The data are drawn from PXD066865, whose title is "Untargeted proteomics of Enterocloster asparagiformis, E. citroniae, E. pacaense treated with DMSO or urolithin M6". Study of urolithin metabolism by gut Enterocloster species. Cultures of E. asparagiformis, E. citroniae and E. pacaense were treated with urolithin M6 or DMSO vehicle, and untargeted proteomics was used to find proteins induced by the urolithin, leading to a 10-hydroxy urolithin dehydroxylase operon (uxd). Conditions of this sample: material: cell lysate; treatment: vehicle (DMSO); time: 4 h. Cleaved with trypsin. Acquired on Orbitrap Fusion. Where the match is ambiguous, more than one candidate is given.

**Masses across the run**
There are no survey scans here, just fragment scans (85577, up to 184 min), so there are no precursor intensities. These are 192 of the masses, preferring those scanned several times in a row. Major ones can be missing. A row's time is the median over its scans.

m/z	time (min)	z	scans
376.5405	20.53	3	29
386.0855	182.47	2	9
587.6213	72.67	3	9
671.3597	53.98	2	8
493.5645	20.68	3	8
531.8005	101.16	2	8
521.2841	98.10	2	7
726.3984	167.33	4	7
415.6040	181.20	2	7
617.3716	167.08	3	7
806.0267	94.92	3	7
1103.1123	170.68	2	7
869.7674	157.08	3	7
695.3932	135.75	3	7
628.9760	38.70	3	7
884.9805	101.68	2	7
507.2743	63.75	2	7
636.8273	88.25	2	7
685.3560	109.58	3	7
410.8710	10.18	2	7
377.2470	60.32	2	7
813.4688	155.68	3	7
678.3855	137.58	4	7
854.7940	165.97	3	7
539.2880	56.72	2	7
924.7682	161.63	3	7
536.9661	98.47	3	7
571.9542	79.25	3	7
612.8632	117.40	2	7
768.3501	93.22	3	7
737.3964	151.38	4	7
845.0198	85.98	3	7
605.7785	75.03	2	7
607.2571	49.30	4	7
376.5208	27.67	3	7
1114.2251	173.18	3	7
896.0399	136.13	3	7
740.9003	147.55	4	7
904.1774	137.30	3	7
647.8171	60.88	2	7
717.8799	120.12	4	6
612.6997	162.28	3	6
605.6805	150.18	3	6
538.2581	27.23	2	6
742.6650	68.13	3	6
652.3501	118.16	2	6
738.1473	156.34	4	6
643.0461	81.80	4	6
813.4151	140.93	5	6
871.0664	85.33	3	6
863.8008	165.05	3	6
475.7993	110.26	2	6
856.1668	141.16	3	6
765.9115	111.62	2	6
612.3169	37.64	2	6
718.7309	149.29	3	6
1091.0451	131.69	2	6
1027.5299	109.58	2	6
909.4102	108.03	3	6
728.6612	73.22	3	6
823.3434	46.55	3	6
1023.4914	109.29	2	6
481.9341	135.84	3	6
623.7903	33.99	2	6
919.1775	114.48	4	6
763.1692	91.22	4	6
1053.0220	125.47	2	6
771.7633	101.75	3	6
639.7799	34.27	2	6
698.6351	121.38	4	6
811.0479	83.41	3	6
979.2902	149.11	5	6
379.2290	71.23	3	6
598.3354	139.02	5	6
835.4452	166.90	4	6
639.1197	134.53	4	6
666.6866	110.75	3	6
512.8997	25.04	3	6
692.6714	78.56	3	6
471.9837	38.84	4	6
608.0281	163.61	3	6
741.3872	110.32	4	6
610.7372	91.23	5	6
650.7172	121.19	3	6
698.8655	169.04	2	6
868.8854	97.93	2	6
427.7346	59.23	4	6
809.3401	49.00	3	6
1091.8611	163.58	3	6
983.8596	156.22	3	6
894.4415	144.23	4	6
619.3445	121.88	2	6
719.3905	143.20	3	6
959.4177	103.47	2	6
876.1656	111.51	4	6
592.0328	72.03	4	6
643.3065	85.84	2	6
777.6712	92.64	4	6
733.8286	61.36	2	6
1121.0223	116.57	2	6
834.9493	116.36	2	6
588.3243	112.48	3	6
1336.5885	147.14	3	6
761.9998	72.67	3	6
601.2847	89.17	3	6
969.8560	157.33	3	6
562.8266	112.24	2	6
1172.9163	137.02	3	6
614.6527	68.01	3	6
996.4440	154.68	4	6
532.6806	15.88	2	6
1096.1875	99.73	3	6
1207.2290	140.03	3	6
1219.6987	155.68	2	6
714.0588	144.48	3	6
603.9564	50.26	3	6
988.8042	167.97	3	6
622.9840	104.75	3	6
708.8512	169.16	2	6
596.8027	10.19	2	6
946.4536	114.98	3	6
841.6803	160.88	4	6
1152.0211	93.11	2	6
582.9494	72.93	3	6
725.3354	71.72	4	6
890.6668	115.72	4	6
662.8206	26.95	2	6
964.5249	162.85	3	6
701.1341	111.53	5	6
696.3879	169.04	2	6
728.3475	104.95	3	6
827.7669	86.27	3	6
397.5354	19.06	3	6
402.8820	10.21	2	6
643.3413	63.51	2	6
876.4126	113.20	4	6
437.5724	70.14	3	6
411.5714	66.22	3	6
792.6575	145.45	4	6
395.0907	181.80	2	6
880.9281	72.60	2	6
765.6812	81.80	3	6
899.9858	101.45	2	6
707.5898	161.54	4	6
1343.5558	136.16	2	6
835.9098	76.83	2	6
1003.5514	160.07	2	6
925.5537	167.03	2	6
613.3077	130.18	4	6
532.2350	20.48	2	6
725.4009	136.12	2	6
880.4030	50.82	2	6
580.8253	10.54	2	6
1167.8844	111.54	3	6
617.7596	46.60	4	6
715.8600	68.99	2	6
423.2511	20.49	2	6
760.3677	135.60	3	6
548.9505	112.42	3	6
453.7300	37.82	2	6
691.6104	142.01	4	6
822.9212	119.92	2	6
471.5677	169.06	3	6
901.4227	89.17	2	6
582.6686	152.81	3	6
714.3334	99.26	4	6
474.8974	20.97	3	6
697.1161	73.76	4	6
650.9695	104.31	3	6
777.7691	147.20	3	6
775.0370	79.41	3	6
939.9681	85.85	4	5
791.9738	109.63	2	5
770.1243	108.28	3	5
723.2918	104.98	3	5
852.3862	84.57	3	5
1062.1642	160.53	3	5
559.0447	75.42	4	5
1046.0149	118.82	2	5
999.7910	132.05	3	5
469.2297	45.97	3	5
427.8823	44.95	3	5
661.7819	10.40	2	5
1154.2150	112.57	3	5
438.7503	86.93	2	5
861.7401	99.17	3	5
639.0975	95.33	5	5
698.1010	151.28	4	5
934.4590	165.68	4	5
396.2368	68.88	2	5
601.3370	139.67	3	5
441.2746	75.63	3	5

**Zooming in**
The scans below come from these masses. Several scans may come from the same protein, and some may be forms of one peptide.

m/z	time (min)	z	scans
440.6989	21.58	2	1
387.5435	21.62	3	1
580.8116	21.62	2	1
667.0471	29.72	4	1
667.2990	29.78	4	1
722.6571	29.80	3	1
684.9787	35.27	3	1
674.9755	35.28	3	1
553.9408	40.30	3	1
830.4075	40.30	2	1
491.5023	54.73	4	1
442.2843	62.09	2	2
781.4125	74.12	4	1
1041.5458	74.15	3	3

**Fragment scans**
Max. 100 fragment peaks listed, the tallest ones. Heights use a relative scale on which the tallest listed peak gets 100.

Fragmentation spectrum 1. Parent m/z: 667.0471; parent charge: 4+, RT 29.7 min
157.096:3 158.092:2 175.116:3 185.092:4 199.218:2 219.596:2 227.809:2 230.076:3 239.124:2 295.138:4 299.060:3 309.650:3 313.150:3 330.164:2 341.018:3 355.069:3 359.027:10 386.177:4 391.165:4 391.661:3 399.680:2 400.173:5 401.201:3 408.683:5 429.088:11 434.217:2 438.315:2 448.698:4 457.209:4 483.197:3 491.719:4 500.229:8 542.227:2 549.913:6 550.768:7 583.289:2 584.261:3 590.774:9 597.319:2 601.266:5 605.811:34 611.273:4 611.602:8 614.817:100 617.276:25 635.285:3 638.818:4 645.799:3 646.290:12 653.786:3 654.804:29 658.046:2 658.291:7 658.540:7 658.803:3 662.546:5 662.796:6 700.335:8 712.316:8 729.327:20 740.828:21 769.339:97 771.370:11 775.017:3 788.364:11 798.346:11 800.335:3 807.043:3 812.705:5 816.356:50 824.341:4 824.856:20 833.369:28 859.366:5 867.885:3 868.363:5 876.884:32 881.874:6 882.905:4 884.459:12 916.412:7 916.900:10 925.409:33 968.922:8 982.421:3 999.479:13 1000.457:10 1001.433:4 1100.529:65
Proposed peptides: {"DNNRTQSPSQGGDQGNREGGYQGSR": "99%"}
Fragment ions:
m/z 157.096: int. SP-CO
m/z 158.092: y1-NH3
m/z 175.116: y1
m/z 185.092: int. SP
m/z 230.076: b2
m/z 295.138: int. QSP-H2O
m/z 313.150: int. QSP
m/z 399.680: b7-H2O++
m/z 400.173: b7-NH3++
m/z 408.683: b7++
m/z 448.698: b8-NH3++
m/z 457.209: b8++
m/z 483.197: b4-NH3
m/z 491.719: b9-H2O++
m/z 584.261: b11-H2O++
m/z 590.774: y11++
m/z 601.266: b5
m/z 617.276: y18+++
m/z 645.799: y12-H2O++
m/z 646.290: y19+++
m/z 654.804: y12++
m/z 662.546: parent-H2O++++
m/z 662.796: parent-NH3++++
m/z 712.316: y13++
m/z 729.327: b6
m/z 740.828: y14++
m/z 769.339: y15++
m/z 788.364: a7
m/z 798.346: b7-H2O
m/z 812.705: y23+++
m/z 816.356: b7
m/z 824.856: y16-NH3++
m/z 833.369: y16++
m/z 867.885: y17-H2O++
m/z 868.363: y17-NH3++
m/z 876.884: y17++
m/z 916.412: y18-H2O++
m/z 916.900: y18-NH3++
m/z 925.409: y18++
m/z 968.922: y19++
m/z 982.421: b9-H2O

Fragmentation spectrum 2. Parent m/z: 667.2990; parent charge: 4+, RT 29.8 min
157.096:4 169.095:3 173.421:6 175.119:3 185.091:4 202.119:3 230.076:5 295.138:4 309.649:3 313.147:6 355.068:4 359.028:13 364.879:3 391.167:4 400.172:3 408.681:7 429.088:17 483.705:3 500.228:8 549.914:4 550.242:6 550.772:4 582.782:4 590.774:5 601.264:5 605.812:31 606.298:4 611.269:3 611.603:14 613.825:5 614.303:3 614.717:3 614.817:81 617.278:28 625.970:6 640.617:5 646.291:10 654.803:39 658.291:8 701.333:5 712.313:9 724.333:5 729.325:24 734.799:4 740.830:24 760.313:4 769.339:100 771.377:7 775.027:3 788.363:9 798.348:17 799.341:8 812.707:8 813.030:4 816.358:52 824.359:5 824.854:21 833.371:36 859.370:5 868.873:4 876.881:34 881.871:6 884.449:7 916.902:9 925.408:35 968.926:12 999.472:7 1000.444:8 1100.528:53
Proposed peptides: {"DNNRTQSPSQGGDQGNREGGYQGSR at M+1": "99%"}
Fragment ions:
m/z 157.096: int. SP-CO
m/z 175.119: y1
m/z 185.091: int. SP
m/z 230.076: b2
m/z 400.172: b7-NH3++
m/z 408.681: b7++
m/z 500.228: b4
m/z 590.774: y11++
m/z 601.264: b5
m/z 617.278: y18+++
m/z 646.291: y19+++
m/z 654.803: y12++
m/z 701.333: a6
m/z 712.313: y13++
m/z 724.333: y7
m/z 729.325: b6
m/z 734.799: b14-NH3++
m/z 740.830: y14++
m/z 769.339: y15++
m/z 788.363: a7
m/z 798.348: b7-H2O
m/z 799.341: b7-NH3
m/z 812.707: y23+++
m/z 816.358: b7
m/z 824.359: y16-H2O++
m/z 824.854: y16-NH3++
m/z 833.371: y16++
m/z 876.881: y17++
m/z 916.902: y18-NH3++
m/z 925.408: y18++
m/z 968.926: y19++
m/z 1000.444: b9

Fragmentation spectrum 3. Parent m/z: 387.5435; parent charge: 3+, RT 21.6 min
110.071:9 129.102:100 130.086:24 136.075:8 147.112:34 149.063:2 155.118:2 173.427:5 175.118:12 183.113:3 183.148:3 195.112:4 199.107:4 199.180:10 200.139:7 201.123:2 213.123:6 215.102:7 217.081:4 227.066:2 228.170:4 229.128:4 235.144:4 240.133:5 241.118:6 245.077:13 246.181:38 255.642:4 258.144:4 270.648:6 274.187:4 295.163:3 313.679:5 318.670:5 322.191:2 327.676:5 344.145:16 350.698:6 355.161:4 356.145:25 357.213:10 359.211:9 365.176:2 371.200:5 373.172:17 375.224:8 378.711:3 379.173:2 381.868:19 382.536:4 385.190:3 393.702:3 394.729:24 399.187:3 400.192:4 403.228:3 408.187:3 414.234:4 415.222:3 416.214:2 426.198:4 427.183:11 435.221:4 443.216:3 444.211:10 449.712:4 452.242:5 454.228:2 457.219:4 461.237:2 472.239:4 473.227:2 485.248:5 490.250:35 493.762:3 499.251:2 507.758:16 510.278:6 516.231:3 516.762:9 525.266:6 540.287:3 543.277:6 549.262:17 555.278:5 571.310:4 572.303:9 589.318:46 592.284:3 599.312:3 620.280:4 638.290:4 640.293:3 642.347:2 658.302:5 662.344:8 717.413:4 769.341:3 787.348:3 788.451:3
Proposed peptides: {"KEDAKVDEVK": "99%"}
Fragment ions:
m/z 129.102: y1-H2O
m/z 130.086: y1-NH3
m/z 147.112: y1
m/z 200.139: int. AK
m/z 215.102: int. VD
m/z 217.081: int. ED-CO
m/z 227.066: int. ED-H2O
m/z 228.170: y2-H2O
m/z 240.133: b2-H2O
m/z 241.118: b2-NH3
m/z 245.077: int. ED
m/z 246.181: y2
m/z 258.144: b2
m/z 295.163: y5++
m/z 327.676: b6-NH3++
m/z 344.145: int. VDE
m/z 350.698: y6-NH3++
m/z 355.161: b3-H2O
m/z 356.145: b3-NH3
m/z 357.213: y3-H2O
m/z 359.211: y6++
m/z 373.172: b3
m/z 375.224: y3
m/z 381.868: parent-NH3+++
m/z 385.190: b7-NH3++
m/z 393.702: b7++
m/z 394.729: y7++
m/z 414.234: int. DAKV
m/z 416.214: a4
m/z 426.198: b4-H2O
m/z 427.183: b4-NH3
m/z 443.216: int. VDEV
m/z 444.211: b4
m/z 449.712: b8-NH3++
m/z 452.242: y8++
m/z 472.239: y4-H2O
m/z 473.227: y4-NH3
m/z 490.250: y4
m/z 507.758: b9++
m/z 516.762: y9++
m/z 555.278: b5-NH3
m/z 571.310: y5-H2O
m/z 572.303: b5
m/z 589.318: y5
m/z 717.413: y6
m/z 788.451: y7

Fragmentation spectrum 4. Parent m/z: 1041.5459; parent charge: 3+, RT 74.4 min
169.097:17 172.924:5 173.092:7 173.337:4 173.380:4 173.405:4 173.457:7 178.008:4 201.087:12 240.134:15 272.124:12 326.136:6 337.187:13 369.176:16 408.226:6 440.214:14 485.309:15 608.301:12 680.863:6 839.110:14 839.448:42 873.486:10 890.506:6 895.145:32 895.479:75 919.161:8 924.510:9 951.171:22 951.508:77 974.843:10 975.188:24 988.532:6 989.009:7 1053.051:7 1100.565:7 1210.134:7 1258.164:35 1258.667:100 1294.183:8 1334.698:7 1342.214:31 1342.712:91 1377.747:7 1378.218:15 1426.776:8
Proposed peptides: {"AEAPAPAPSVQQETPRPQVQAQEVQPAAVK": "90%"}
Fragment ions:
m/z 173.092: a2
m/z 201.087: b2
m/z 240.134: int. APA
m/z 272.124: b3
m/z 337.187: int. APAP
m/z 369.176: b4
m/z 440.214: b5
m/z 485.309: y5
m/z 608.301: b7
m/z 873.486: y16++
m/z 951.171: y27+++
m/z 988.532: y18++
m/z 1258.164: y23++
m/z 1258.667: y23++ isotope
m/z 1342.214: y25++
m/z 1342.712: y25++ isotope

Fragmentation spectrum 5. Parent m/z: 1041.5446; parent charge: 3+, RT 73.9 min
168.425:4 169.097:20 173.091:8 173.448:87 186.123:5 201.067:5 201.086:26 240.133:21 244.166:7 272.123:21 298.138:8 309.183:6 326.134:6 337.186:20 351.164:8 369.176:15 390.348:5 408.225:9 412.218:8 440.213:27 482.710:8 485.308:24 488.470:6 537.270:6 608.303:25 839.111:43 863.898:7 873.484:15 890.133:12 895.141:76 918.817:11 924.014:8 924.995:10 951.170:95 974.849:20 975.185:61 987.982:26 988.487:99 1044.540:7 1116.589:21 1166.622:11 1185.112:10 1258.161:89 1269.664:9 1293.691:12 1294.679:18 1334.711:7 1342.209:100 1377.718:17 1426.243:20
Same precursor as scan 4. Recurring here: that scan's b4, b5, b7, y5, y16++, y23++, y25++ and y27+++.
Proposed peptides: {"AEAPAPAPSVQQETPRPQVQAQEVQPAAVK": "90%"}
Fragment ions:
m/z 173.091: a2
m/z 201.086: b2
m/z 240.133: int. APA
m/z 272.123: b3
m/z 298.138: int. EAP
m/z 337.186: int. APAP
m/z 351.164: b4-H2O
m/z 369.176: b4
m/z 412.218: a5
m/z 440.213: b5
m/z 485.308: y5
m/z 537.270: b6
m/z 608.303: b7
m/z 873.484: y16++
m/z 924.014: y17++
m/z 951.170: y27+++
m/z 974.849: y28+++
m/z 975.185: y28+++ isotope
m/z 1116.589: y20++
m/z 1258.161: y23++
m/z 1293.691: y24++
m/z 1342.209: y25++
m/z 1377.718: y26++
m/z 1426.243: y27++

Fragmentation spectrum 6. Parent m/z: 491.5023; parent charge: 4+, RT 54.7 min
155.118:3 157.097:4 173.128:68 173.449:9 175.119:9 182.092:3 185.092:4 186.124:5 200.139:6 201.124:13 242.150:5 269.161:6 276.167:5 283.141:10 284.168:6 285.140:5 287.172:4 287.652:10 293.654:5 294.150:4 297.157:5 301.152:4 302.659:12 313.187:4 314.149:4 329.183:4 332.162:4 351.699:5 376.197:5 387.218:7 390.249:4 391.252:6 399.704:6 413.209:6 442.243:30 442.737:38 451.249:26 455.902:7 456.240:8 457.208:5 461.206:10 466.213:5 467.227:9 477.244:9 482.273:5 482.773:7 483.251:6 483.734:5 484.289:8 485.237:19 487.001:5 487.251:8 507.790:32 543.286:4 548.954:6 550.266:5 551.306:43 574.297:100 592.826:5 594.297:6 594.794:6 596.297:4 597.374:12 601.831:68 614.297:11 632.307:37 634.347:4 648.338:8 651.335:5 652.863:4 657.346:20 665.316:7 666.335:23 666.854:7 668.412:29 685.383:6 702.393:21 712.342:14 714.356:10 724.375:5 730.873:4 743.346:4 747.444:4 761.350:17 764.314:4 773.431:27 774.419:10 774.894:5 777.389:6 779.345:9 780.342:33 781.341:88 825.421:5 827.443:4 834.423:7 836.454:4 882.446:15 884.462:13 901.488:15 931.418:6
Proposed peptides: {"DGKPSFETSIQAKPTSNR": "99%"}
Fragment ions:
m/z 157.097: int. PS-CO
m/z 173.128: int. SI-CO
m/z 175.119: y1
m/z 185.092: int. PS
m/z 186.124: int. GK
m/z 200.139: int. AK
m/z 201.124: int. SI
m/z 242.150: int. IQ
m/z 283.141: b3-H2O
m/z 287.652: y5++
m/z 301.152: b3
m/z 313.187: int. KPS
m/z 314.149: int. PSF-H2O
m/z 329.183: int. SIQ
m/z 332.162: int. PSF
m/z 351.699: y6++
m/z 376.197: y3
m/z 387.218: y7++
m/z 442.243: y8-H2O++
m/z 442.737: y8-NH3++
m/z 451.249: y8++
m/z 461.206: int. PSFE
m/z 466.213: b9-H2O++
m/z 467.227: b5-H2O
m/z 477.244: y4
m/z 485.237: b5
m/z 487.001: parent-H2O++++
m/z 487.251: parent-NH3++++
m/z 507.790: y9++
m/z 551.306: y10++
m/z 574.297: y5
m/z 592.826: y11-H2O++
m/z 601.831: y11++
m/z 614.297: b6-H2O
m/z 632.307: b6
m/z 657.346: y12-H2O++
m/z 702.393: y6
m/z 743.346: b7-H2O
m/z 761.350: b7
m/z 773.431: y7
m/z 774.894: y14-NH3++
m/z 884.462: y8-NH3
m/z 901.488: y8
m/z 931.418: b9-H2O

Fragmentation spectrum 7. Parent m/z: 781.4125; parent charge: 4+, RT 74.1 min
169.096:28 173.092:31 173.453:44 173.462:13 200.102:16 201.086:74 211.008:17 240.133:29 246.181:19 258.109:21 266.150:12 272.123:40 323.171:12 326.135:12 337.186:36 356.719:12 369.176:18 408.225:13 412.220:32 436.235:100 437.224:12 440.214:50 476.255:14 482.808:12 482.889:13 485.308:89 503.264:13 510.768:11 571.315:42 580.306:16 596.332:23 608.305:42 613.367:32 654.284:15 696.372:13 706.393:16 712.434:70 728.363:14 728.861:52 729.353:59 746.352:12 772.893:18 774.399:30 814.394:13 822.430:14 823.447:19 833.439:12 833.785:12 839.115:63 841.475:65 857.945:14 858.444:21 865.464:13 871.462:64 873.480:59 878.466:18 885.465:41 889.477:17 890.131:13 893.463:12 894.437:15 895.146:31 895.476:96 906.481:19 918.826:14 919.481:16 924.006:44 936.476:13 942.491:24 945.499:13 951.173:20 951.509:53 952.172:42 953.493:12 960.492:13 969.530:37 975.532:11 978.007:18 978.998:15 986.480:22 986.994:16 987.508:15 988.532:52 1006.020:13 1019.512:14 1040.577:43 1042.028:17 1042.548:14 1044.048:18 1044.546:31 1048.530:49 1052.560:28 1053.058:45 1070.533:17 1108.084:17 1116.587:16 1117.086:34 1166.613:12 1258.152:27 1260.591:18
Same neutral mass as scan 4, at another charge and at about the same time. Recurring here: scan 4's b4, b5, b7, y5, y16++, y18++, y23++ and y27+++.
Proposed peptides: {"AEAPAPAPSVQQETPRPQVQAQEVQPAAVK": "99%"}
Fragment ions:
m/z 169.096: int. AP
m/z 173.092: a2
m/z 200.102: int. QA
m/z 201.086: b2
m/z 240.133: int. APA
m/z 246.181: y2
m/z 258.109: int. QE
m/z 266.150: int. PAP
m/z 272.123: b3
m/z 337.186: int. APAP
m/z 356.719: y7++
m/z 369.176: b4
m/z 412.220: a5
m/z 440.214: b5
m/z 485.308: y5
m/z 580.306: a7
m/z 596.332: y6-NH3
m/z 608.305: b7
m/z 613.367: y6
m/z 712.434: y7
m/z 839.115: y23+++
m/z 841.475: y8
m/z 873.480: y16++
m/z 895.146: y25+++
m/z 895.476: y25+++ isotope
m/z 918.826: y26+++
m/z 924.006: y17++
m/z 951.173: y27+++
m/z 951.509: y27+++ isotope
m/z 969.530: y9
m/z 978.007: b19++
m/z 988.532: y18++
m/z 1019.512: b11
m/z 1040.577: y10
m/z 1042.028: b20++
m/z 1044.048: y19-NH3++
m/z 1044.546: y19-NH3++ isotope
m/z 1052.560: y19++
m/z 1053.058: y19++ isotope
m/z 1108.084: y20-NH3++
m/z 1116.587: y20++
m/z 1117.086: y20++ isotope
m/z 1258.152: y23++

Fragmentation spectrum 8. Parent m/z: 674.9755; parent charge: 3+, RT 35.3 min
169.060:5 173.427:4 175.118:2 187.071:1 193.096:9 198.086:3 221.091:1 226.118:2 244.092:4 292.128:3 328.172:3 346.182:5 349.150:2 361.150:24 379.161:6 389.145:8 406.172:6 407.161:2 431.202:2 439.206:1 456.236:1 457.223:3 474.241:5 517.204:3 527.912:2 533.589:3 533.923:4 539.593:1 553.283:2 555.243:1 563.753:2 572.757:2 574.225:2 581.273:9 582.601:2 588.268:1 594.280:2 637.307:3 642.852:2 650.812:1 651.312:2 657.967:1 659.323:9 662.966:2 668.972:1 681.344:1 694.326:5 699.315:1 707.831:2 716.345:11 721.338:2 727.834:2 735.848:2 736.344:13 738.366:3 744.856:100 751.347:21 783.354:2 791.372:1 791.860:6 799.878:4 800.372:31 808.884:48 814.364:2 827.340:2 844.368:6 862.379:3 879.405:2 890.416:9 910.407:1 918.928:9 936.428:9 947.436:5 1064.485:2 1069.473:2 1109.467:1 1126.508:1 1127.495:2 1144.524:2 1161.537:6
Proposed peptides: {"EGGYQGNRPQGQGGYQGNR": "99%"}
Fragment ions:
m/z 169.060: b2-H2O
m/z 175.118: y1
m/z 187.071: b2
m/z 193.096: int. GY-CO
m/z 221.091: int. GY
m/z 226.118: int. PQ
m/z 244.092: b3
m/z 292.128: int. YQ
m/z 328.172: y3-H2O
m/z 346.182: y3
m/z 349.150: int. GYQ
m/z 389.145: b4-H2O
m/z 406.172: int. GGYQ
m/z 474.241: y4
m/z 517.204: b5-H2O
m/z 563.753: b11-H2O++
m/z 572.757: b11++
m/z 574.225: b6-H2O
m/z 581.273: y11++
m/z 637.307: y5
m/z 650.812: y12-NH3++
m/z 651.312: y12-NH3++ isotope
m/z 659.323: y12++
m/z 668.972: parent-H2O+++
m/z 694.326: y6
m/z 707.831: y13-NH3++
m/z 716.345: y13++
m/z 736.344: y14-NH3++
m/z 744.856: y14++
m/z 751.347: y7
m/z 800.372: y15-NH3++
m/z 808.884: y15++
m/z 844.368: b8-H2O
m/z 862.379: b8
m/z 879.405: y8
m/z 890.416: y16++
m/z 910.407: y17-NH3++
m/z 918.928: y17++
m/z 936.428: y9
m/z 947.436: y18++
m/z 1064.485: y10
m/z 1069.473: b10-H2O
m/z 1126.508: b11-H2O
m/z 1127.495: b11-NH3
m/z 1161.537: y11

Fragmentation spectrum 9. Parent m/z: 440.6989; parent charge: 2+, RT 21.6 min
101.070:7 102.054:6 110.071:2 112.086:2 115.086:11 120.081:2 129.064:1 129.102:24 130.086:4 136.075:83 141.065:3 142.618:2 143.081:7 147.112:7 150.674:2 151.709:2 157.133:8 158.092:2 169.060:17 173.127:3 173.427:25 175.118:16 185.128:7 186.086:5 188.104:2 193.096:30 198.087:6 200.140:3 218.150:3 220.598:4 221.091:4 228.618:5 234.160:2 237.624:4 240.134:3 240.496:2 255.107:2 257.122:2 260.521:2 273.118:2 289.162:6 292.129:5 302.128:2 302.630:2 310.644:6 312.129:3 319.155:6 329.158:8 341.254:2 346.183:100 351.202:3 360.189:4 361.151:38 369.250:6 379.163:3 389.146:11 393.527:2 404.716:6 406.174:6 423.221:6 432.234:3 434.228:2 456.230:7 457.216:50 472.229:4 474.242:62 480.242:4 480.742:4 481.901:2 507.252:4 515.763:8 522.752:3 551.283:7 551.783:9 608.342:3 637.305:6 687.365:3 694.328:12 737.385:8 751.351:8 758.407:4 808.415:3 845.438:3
Compared with scan 8, the neutral mass is about 1142.52 Da lighter. The peaks in common include that scan's y1, y3, y4, y5, y6 and y7. Shifted by that mass, divided by the ion's charge: that scan's y15++ to 237.624 (y4++ here), y16++ to 319.155 (y5++ here).
Proposed peptides: {"EGGYQGNR": "99%"}
Fragment ions:
m/z 101.070: immonium Q
m/z 102.054: a1
m/z 112.086: immonium R-NH3
m/z 136.075: immonium Y
m/z 158.092: y1-NH3
m/z 169.060: b2-H2O
m/z 175.118: y1
m/z 186.086: int. QG
m/z 193.096: int. GY-CO
m/z 221.091: int. GY
m/z 237.624: y4++
m/z 289.162: y2
m/z 292.129: int. YQ
m/z 310.644: y5-NH3++
m/z 319.155: y5++
m/z 329.158: y3-NH3
m/z 346.183: y3
m/z 389.146: b4-H2O
m/z 406.174: int. GGYQ
m/z 456.230: y4-H2O
m/z 457.216: y4-NH3
m/z 474.242: y4
m/z 637.305: y5
m/z 694.328: y6
m/z 751.351: y7

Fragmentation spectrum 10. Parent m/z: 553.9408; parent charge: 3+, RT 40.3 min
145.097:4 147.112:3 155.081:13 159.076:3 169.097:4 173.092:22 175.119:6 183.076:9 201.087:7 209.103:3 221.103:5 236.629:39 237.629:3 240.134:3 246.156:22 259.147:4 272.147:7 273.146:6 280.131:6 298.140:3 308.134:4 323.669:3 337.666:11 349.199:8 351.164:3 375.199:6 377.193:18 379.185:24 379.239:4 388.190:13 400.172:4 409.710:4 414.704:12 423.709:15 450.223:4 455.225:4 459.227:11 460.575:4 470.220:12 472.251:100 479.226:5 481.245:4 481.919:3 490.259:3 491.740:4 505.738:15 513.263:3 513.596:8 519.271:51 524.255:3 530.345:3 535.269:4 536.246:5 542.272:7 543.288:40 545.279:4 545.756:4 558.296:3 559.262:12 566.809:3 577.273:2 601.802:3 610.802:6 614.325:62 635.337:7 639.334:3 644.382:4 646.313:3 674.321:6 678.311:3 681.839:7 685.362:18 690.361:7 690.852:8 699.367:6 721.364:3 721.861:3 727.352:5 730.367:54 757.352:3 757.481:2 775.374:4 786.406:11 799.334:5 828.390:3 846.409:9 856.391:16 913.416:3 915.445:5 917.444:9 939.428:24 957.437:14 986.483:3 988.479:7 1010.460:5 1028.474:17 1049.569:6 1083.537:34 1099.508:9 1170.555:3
Proposed peptides: {"EAPAAHPAETAAAPEAR": "99%"}
Fragment ions:
m/z 169.097: int. AP
m/z 173.092: a2
m/z 175.119: y1
m/z 183.076: b2-H2O
m/z 201.087: b2
m/z 209.103: int. AH
m/z 236.629: y4++
m/z 240.134: int. APA
m/z 246.156: y2
m/z 272.147: y5++
m/z 280.131: b3-H2O
m/z 298.140: b3
m/z 337.666: b7++
m/z 351.164: b4-H2O
m/z 375.199: y3
m/z 377.193: int. PAAH
m/z 455.225: y4-NH3
m/z 472.251: y4
m/z 479.226: b10-H2O++
m/z 542.272: y11++
m/z 543.288: y5
m/z 545.279: int. PAAHPA
m/z 559.262: b12++
m/z 577.273: b6
m/z 601.802: y12-H2O++
m/z 610.802: y12++
m/z 614.325: y6
m/z 674.321: b7
m/z 681.839: y14++
m/z 685.362: y7
m/z 721.364: y15-H2O++
m/z 721.861: y15-NH3++
m/z 727.352: b8-H2O
m/z 730.367: y15++
m/z 786.406: y8
m/z 856.391: b9-H2O
m/z 915.445: y9
m/z 957.437: b10-H2O
m/z 986.483: y10
m/z 1028.474: b11-H2O
m/z 1083.537: y11
m/z 1099.508: b12-H2O
m/z 1170.555: b13-H2O

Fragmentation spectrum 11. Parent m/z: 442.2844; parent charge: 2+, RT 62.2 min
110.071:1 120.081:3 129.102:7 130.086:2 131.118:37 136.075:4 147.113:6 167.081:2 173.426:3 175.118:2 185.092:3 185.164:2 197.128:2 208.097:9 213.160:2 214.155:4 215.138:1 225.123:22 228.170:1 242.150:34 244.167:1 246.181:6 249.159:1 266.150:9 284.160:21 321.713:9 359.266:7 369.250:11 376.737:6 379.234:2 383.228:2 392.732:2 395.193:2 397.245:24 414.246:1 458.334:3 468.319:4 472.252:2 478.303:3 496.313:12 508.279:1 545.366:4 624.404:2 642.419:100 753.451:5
Proposed peptides: {"LQPSVIVK": "99%"}
Fragment ions:
m/z 129.102: y1-H2O
m/z 130.086: y1-NH3
m/z 147.113: y1
m/z 167.081: int. PS-H2O
m/z 185.092: int. PS
m/z 185.164: int. VI-CO
m/z 213.160: int. VI
m/z 214.155: a2
m/z 225.123: b2-NH3
m/z 228.170: y2-H2O
m/z 242.150: b2
m/z 246.181: y2
m/z 266.150: int. PSV-H2O
m/z 284.160: int. PSV
m/z 321.713: y6++
m/z 359.266: y3
m/z 376.737: y7-H2O++
m/z 397.245: int. PSVI
m/z 458.334: y4
m/z 496.313: int. PSVIV
m/z 508.279: b5-NH3
m/z 545.366: y5
m/z 624.404: y6-H2O
m/z 642.419: y6
m/z 753.451: y7-NH3

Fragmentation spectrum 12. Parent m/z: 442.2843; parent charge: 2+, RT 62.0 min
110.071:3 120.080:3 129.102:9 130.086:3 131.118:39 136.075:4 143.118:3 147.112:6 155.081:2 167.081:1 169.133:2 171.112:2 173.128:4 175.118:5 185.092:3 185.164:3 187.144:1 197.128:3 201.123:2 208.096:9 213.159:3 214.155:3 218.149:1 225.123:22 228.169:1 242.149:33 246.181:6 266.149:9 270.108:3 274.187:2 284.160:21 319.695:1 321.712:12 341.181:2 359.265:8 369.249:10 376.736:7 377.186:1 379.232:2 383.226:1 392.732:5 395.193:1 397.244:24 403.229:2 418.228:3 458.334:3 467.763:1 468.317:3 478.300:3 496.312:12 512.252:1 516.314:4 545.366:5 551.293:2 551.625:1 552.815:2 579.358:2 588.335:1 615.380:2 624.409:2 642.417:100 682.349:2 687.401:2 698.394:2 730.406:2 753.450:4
Same precursor as scan 11 and at about the same time. The peaks in common include that scan's b2, y1, y2, y3, y4, y5, y6 and y6++.
Proposed peptides: {"LQPSVIVK": "99%"}
Fragment ions:
m/z 129.102: y1-H2O
m/z 130.086: y1-NH3
m/z 147.112: y1
m/z 167.081: int. PS-H2O
m/z 185.092: int. PS
m/z 185.164: int. VI-CO
m/z 213.159: int. VI
m/z 214.155: a2
m/z 225.123: b2-NH3
m/z 228.169: y2-H2O
m/z 242.149: b2
m/z 246.181: y2
m/z 266.149: int. PSV-H2O
m/z 284.160: int. PSV
m/z 321.712: y6++
m/z 359.265: y3
m/z 376.736: y7-H2O++
m/z 397.244: int. PSVI
m/z 458.334: y4
m/z 496.312: int. PSVIV
m/z 545.366: y5
m/z 624.409: y6-H2O
m/z 642.417: y6
m/z 753.450: y7-NH3

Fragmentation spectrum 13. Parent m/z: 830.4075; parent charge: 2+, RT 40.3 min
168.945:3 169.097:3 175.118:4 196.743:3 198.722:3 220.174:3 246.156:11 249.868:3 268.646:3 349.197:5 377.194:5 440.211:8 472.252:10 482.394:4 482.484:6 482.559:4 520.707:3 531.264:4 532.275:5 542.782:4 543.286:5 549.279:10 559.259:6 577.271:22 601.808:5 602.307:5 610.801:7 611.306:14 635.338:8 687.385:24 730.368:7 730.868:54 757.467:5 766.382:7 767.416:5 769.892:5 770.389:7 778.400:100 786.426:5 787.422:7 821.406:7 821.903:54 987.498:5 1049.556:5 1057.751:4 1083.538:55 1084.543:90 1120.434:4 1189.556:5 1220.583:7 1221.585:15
The same neutral mass as scan 10, at another charge and at about the same time. The peaks in common include scan 10's b12++, y1, y2, y4, y5, y11, y12++ and y15++.
Proposed peptides: {"EAPAAHPAETAAAPEAR": "99%"}
Fragment ions:
m/z 175.118: y1
m/z 246.156: y2
m/z 377.194: int. PAAH
m/z 440.211: b5
m/z 472.252: y4
m/z 543.286: y5
m/z 549.279: a6
m/z 559.259: b12++
m/z 577.271: b6
m/z 601.808: y12-H2O++
m/z 602.307: y12-H2O++ isotope
m/z 610.801: y12++
m/z 730.368: y15++
m/z 821.406: parent-H2O++
m/z 821.903: parent-NH3++
m/z 1083.538: y11
m/z 1220.583: y12

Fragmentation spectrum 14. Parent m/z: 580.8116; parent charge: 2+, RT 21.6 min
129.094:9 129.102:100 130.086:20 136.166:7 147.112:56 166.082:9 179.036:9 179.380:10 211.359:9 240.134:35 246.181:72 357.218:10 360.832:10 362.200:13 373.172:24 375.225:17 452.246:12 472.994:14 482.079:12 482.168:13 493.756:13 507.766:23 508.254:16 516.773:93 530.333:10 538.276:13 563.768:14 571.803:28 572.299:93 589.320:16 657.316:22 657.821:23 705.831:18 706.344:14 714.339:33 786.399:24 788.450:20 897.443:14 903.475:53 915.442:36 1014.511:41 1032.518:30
Same neutral mass as scan 3, at another charge and at about the same time. Recurring here: scan 3's b9++, y1, y2, y3, y5, y7, y8++ and y9++.
Proposed peptides: {"KEDAKVDEVK": "99%"}
Fragment ions:
m/z 129.102: y1-H2O
m/z 130.086: y1-NH3
m/z 147.112: y1
m/z 240.134: b2-H2O
m/z 246.181: y2
m/z 357.218: y3-H2O
m/z 373.172: b3
m/z 375.225: y3
m/z 452.246: y8++
m/z 507.766: b9++
m/z 508.254: y9-NH3++
m/z 516.773: y9++
m/z 571.803: parent-H2O++
m/z 572.299: b5
m/z 589.320: y5
m/z 786.399: b7
m/z 788.450: y7
m/z 897.443: b8-H2O
m/z 903.475: y8
m/z 915.442: b8
m/z 1014.511: b9
m/z 1032.518: y9

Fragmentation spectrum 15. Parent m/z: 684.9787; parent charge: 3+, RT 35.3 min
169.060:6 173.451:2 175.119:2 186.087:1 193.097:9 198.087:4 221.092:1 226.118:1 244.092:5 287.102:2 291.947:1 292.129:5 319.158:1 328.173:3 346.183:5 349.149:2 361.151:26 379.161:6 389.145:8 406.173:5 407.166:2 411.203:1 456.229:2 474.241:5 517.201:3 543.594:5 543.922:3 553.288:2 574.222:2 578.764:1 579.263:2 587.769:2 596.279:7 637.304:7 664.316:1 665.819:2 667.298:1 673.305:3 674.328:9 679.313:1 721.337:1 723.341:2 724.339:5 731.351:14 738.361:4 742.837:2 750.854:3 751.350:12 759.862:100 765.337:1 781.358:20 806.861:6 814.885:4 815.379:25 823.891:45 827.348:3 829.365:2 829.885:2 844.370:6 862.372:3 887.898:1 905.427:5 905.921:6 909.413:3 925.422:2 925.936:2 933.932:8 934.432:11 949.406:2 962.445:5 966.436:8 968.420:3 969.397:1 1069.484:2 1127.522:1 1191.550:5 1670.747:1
Relative to scan 9, this peptide measures about 1172.53 Da heavier. Shared peaks include scan 9's y1, y3, y4, y5 and y5++. Moved by the same mass, divided by the ion's charge: scan 9's y4++ to 823.891 (y15++ here).
Proposed peptides: {"EGGYQGNRPQGQGSYQGNR": "99%"}
Fragment ions:
m/z 169.060: b2-H2O
m/z 175.119: y1
m/z 186.087: int. QG
m/z 193.097: int. GY-CO
m/z 221.092: int. GY
m/z 226.118: int. PQ
m/z 244.092: b3
m/z 292.129: int. YQ
m/z 319.158: y5++
m/z 328.173: y3-H2O
m/z 346.183: y3
m/z 349.149: int. GYQ
m/z 361.151: int. SYQ-H2O
m/z 379.161: int. SYQ
m/z 389.145: b4-H2O
m/z 406.173: int. GGYQ
m/z 456.229: y4-H2O
m/z 474.241: y4
m/z 517.201: b5-H2O
m/z 574.222: b6-H2O
m/z 587.769: y11-NH3++
m/z 596.279: y11++
m/z 637.304: y5
m/z 665.819: y12-NH3++
m/z 674.328: y12++
m/z 724.339: y6
m/z 731.351: y13++
m/z 750.854: y14-H2O++
m/z 751.350: y14-NH3++
m/z 759.862: y14++
m/z 781.358: y7
m/z 814.885: y15-H2O++
m/z 815.379: y15-NH3++
m/z 823.891: y15++
m/z 844.370: b8-H2O
m/z 862.372: b8
m/z 905.427: y16++
m/z 905.921: y16++ isotope
m/z 909.413: y8
m/z 925.422: y17-NH3++
m/z 933.932: y17++
m/z 934.432: y17++ isotope
m/z 949.406: y9-NH3
m/z 962.445: y18++
m/z 966.436: y9
m/z 1069.484: b10-H2O
m/z 1191.550: y11

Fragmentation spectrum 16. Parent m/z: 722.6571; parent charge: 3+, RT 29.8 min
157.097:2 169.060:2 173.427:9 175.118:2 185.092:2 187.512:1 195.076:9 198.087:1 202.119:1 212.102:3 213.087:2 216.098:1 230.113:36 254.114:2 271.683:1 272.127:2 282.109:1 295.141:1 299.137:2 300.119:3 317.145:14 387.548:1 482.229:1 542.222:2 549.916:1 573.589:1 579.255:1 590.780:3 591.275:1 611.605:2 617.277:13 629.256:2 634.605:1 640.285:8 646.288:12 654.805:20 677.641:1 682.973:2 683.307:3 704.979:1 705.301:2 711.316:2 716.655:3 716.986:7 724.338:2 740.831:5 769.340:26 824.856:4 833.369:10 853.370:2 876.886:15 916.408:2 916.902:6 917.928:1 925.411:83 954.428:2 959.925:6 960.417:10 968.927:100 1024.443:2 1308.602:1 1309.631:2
Compared with scan 1, the neutral mass is about 499.21 Da lighter. The peaks in common include that scan's y12++, y14++, y15++, y16++, y17++, y18++, y18+++ and y19++. Shifted by that mass: that scan's b6 to 230.113 (b2 here), b7 to 317.145 (b3 here).
Proposed peptides: {"TQSPSQGGDQGNREGGYQGSR": "99%"}
Fragment ions:
m/z 157.097: int. SP-CO
m/z 175.118: y1
m/z 185.092: int. SP
m/z 198.087: int. QS-H2O
m/z 202.119: a2
m/z 212.102: b2-H2O
m/z 213.087: b2-NH3
m/z 216.098: int. QS
m/z 230.113: b2
m/z 299.137: b3-H2O
m/z 300.119: b3-NH3
m/z 317.145: b3
m/z 542.222: int. PSQGGD
m/z 590.780: y11++
m/z 617.277: y18+++
m/z 646.288: y12-NH3++
m/z 654.805: y12++
m/z 716.655: parent-H2O+++
m/z 716.986: parent-NH3+++
m/z 724.338: y7
m/z 740.831: y14++
m/z 769.340: y15++
m/z 824.856: y16-NH3++
m/z 833.369: y16++
m/z 876.886: y17++
m/z 916.408: y18-H2O++
m/z 916.902: y18-NH3++
m/z 925.411: y18++
m/z 959.925: y19-H2O++
m/z 960.417: y19-NH3++
m/z 968.927: y19++
m/z 1024.443: y20-NH3++
m/z 1308.602: y12

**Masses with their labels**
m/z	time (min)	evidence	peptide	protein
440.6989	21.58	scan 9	EGGYQGNR	infB
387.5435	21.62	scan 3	KEDAKVDEVK	infB
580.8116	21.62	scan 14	KEDAKVDEVK	infB
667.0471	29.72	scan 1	DNNRTQSPSQGGDQGNREGGYQGSR	infB
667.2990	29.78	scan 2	DNNRTQSPSQGGDQGNREGGYQGSR at M+1	infB
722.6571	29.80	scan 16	TQSPSQGGDQGNREGGYQGSR	infB
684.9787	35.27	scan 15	EGGYQGNRPQGQGSYQGNR	infB
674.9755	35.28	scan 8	EGGYQGNRPQGQGGYQGNR	infB
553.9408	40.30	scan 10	EAPAAHPAETAAAPEAR	infB
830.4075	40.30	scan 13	EAPAAHPAETAAAPEAR	infB
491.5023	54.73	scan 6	DGKPSFETSIQAKPTSNR	infB
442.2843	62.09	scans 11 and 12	LQPSVIVK	infB
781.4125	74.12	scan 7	AEAPAPAPSVQQETPRPQVQAQEVQPAAVK	infB
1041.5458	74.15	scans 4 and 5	AEAPAPAPSVQQETPRPQVQAQEVQPAAVK	infB

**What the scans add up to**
- Scans 1, 2, 3, 4, 5, 6, 7, 8, 9, 10, 11, 12, 13, 14, 15 and 16: 10 peptides of Translation initiation factor IF-2 (infB, A0ABV2G4P3, Enterocloster citroniae). These scans cover residues 148-238, 320-338, 498-515, 553-562 and 581-588 of its 1143 residues.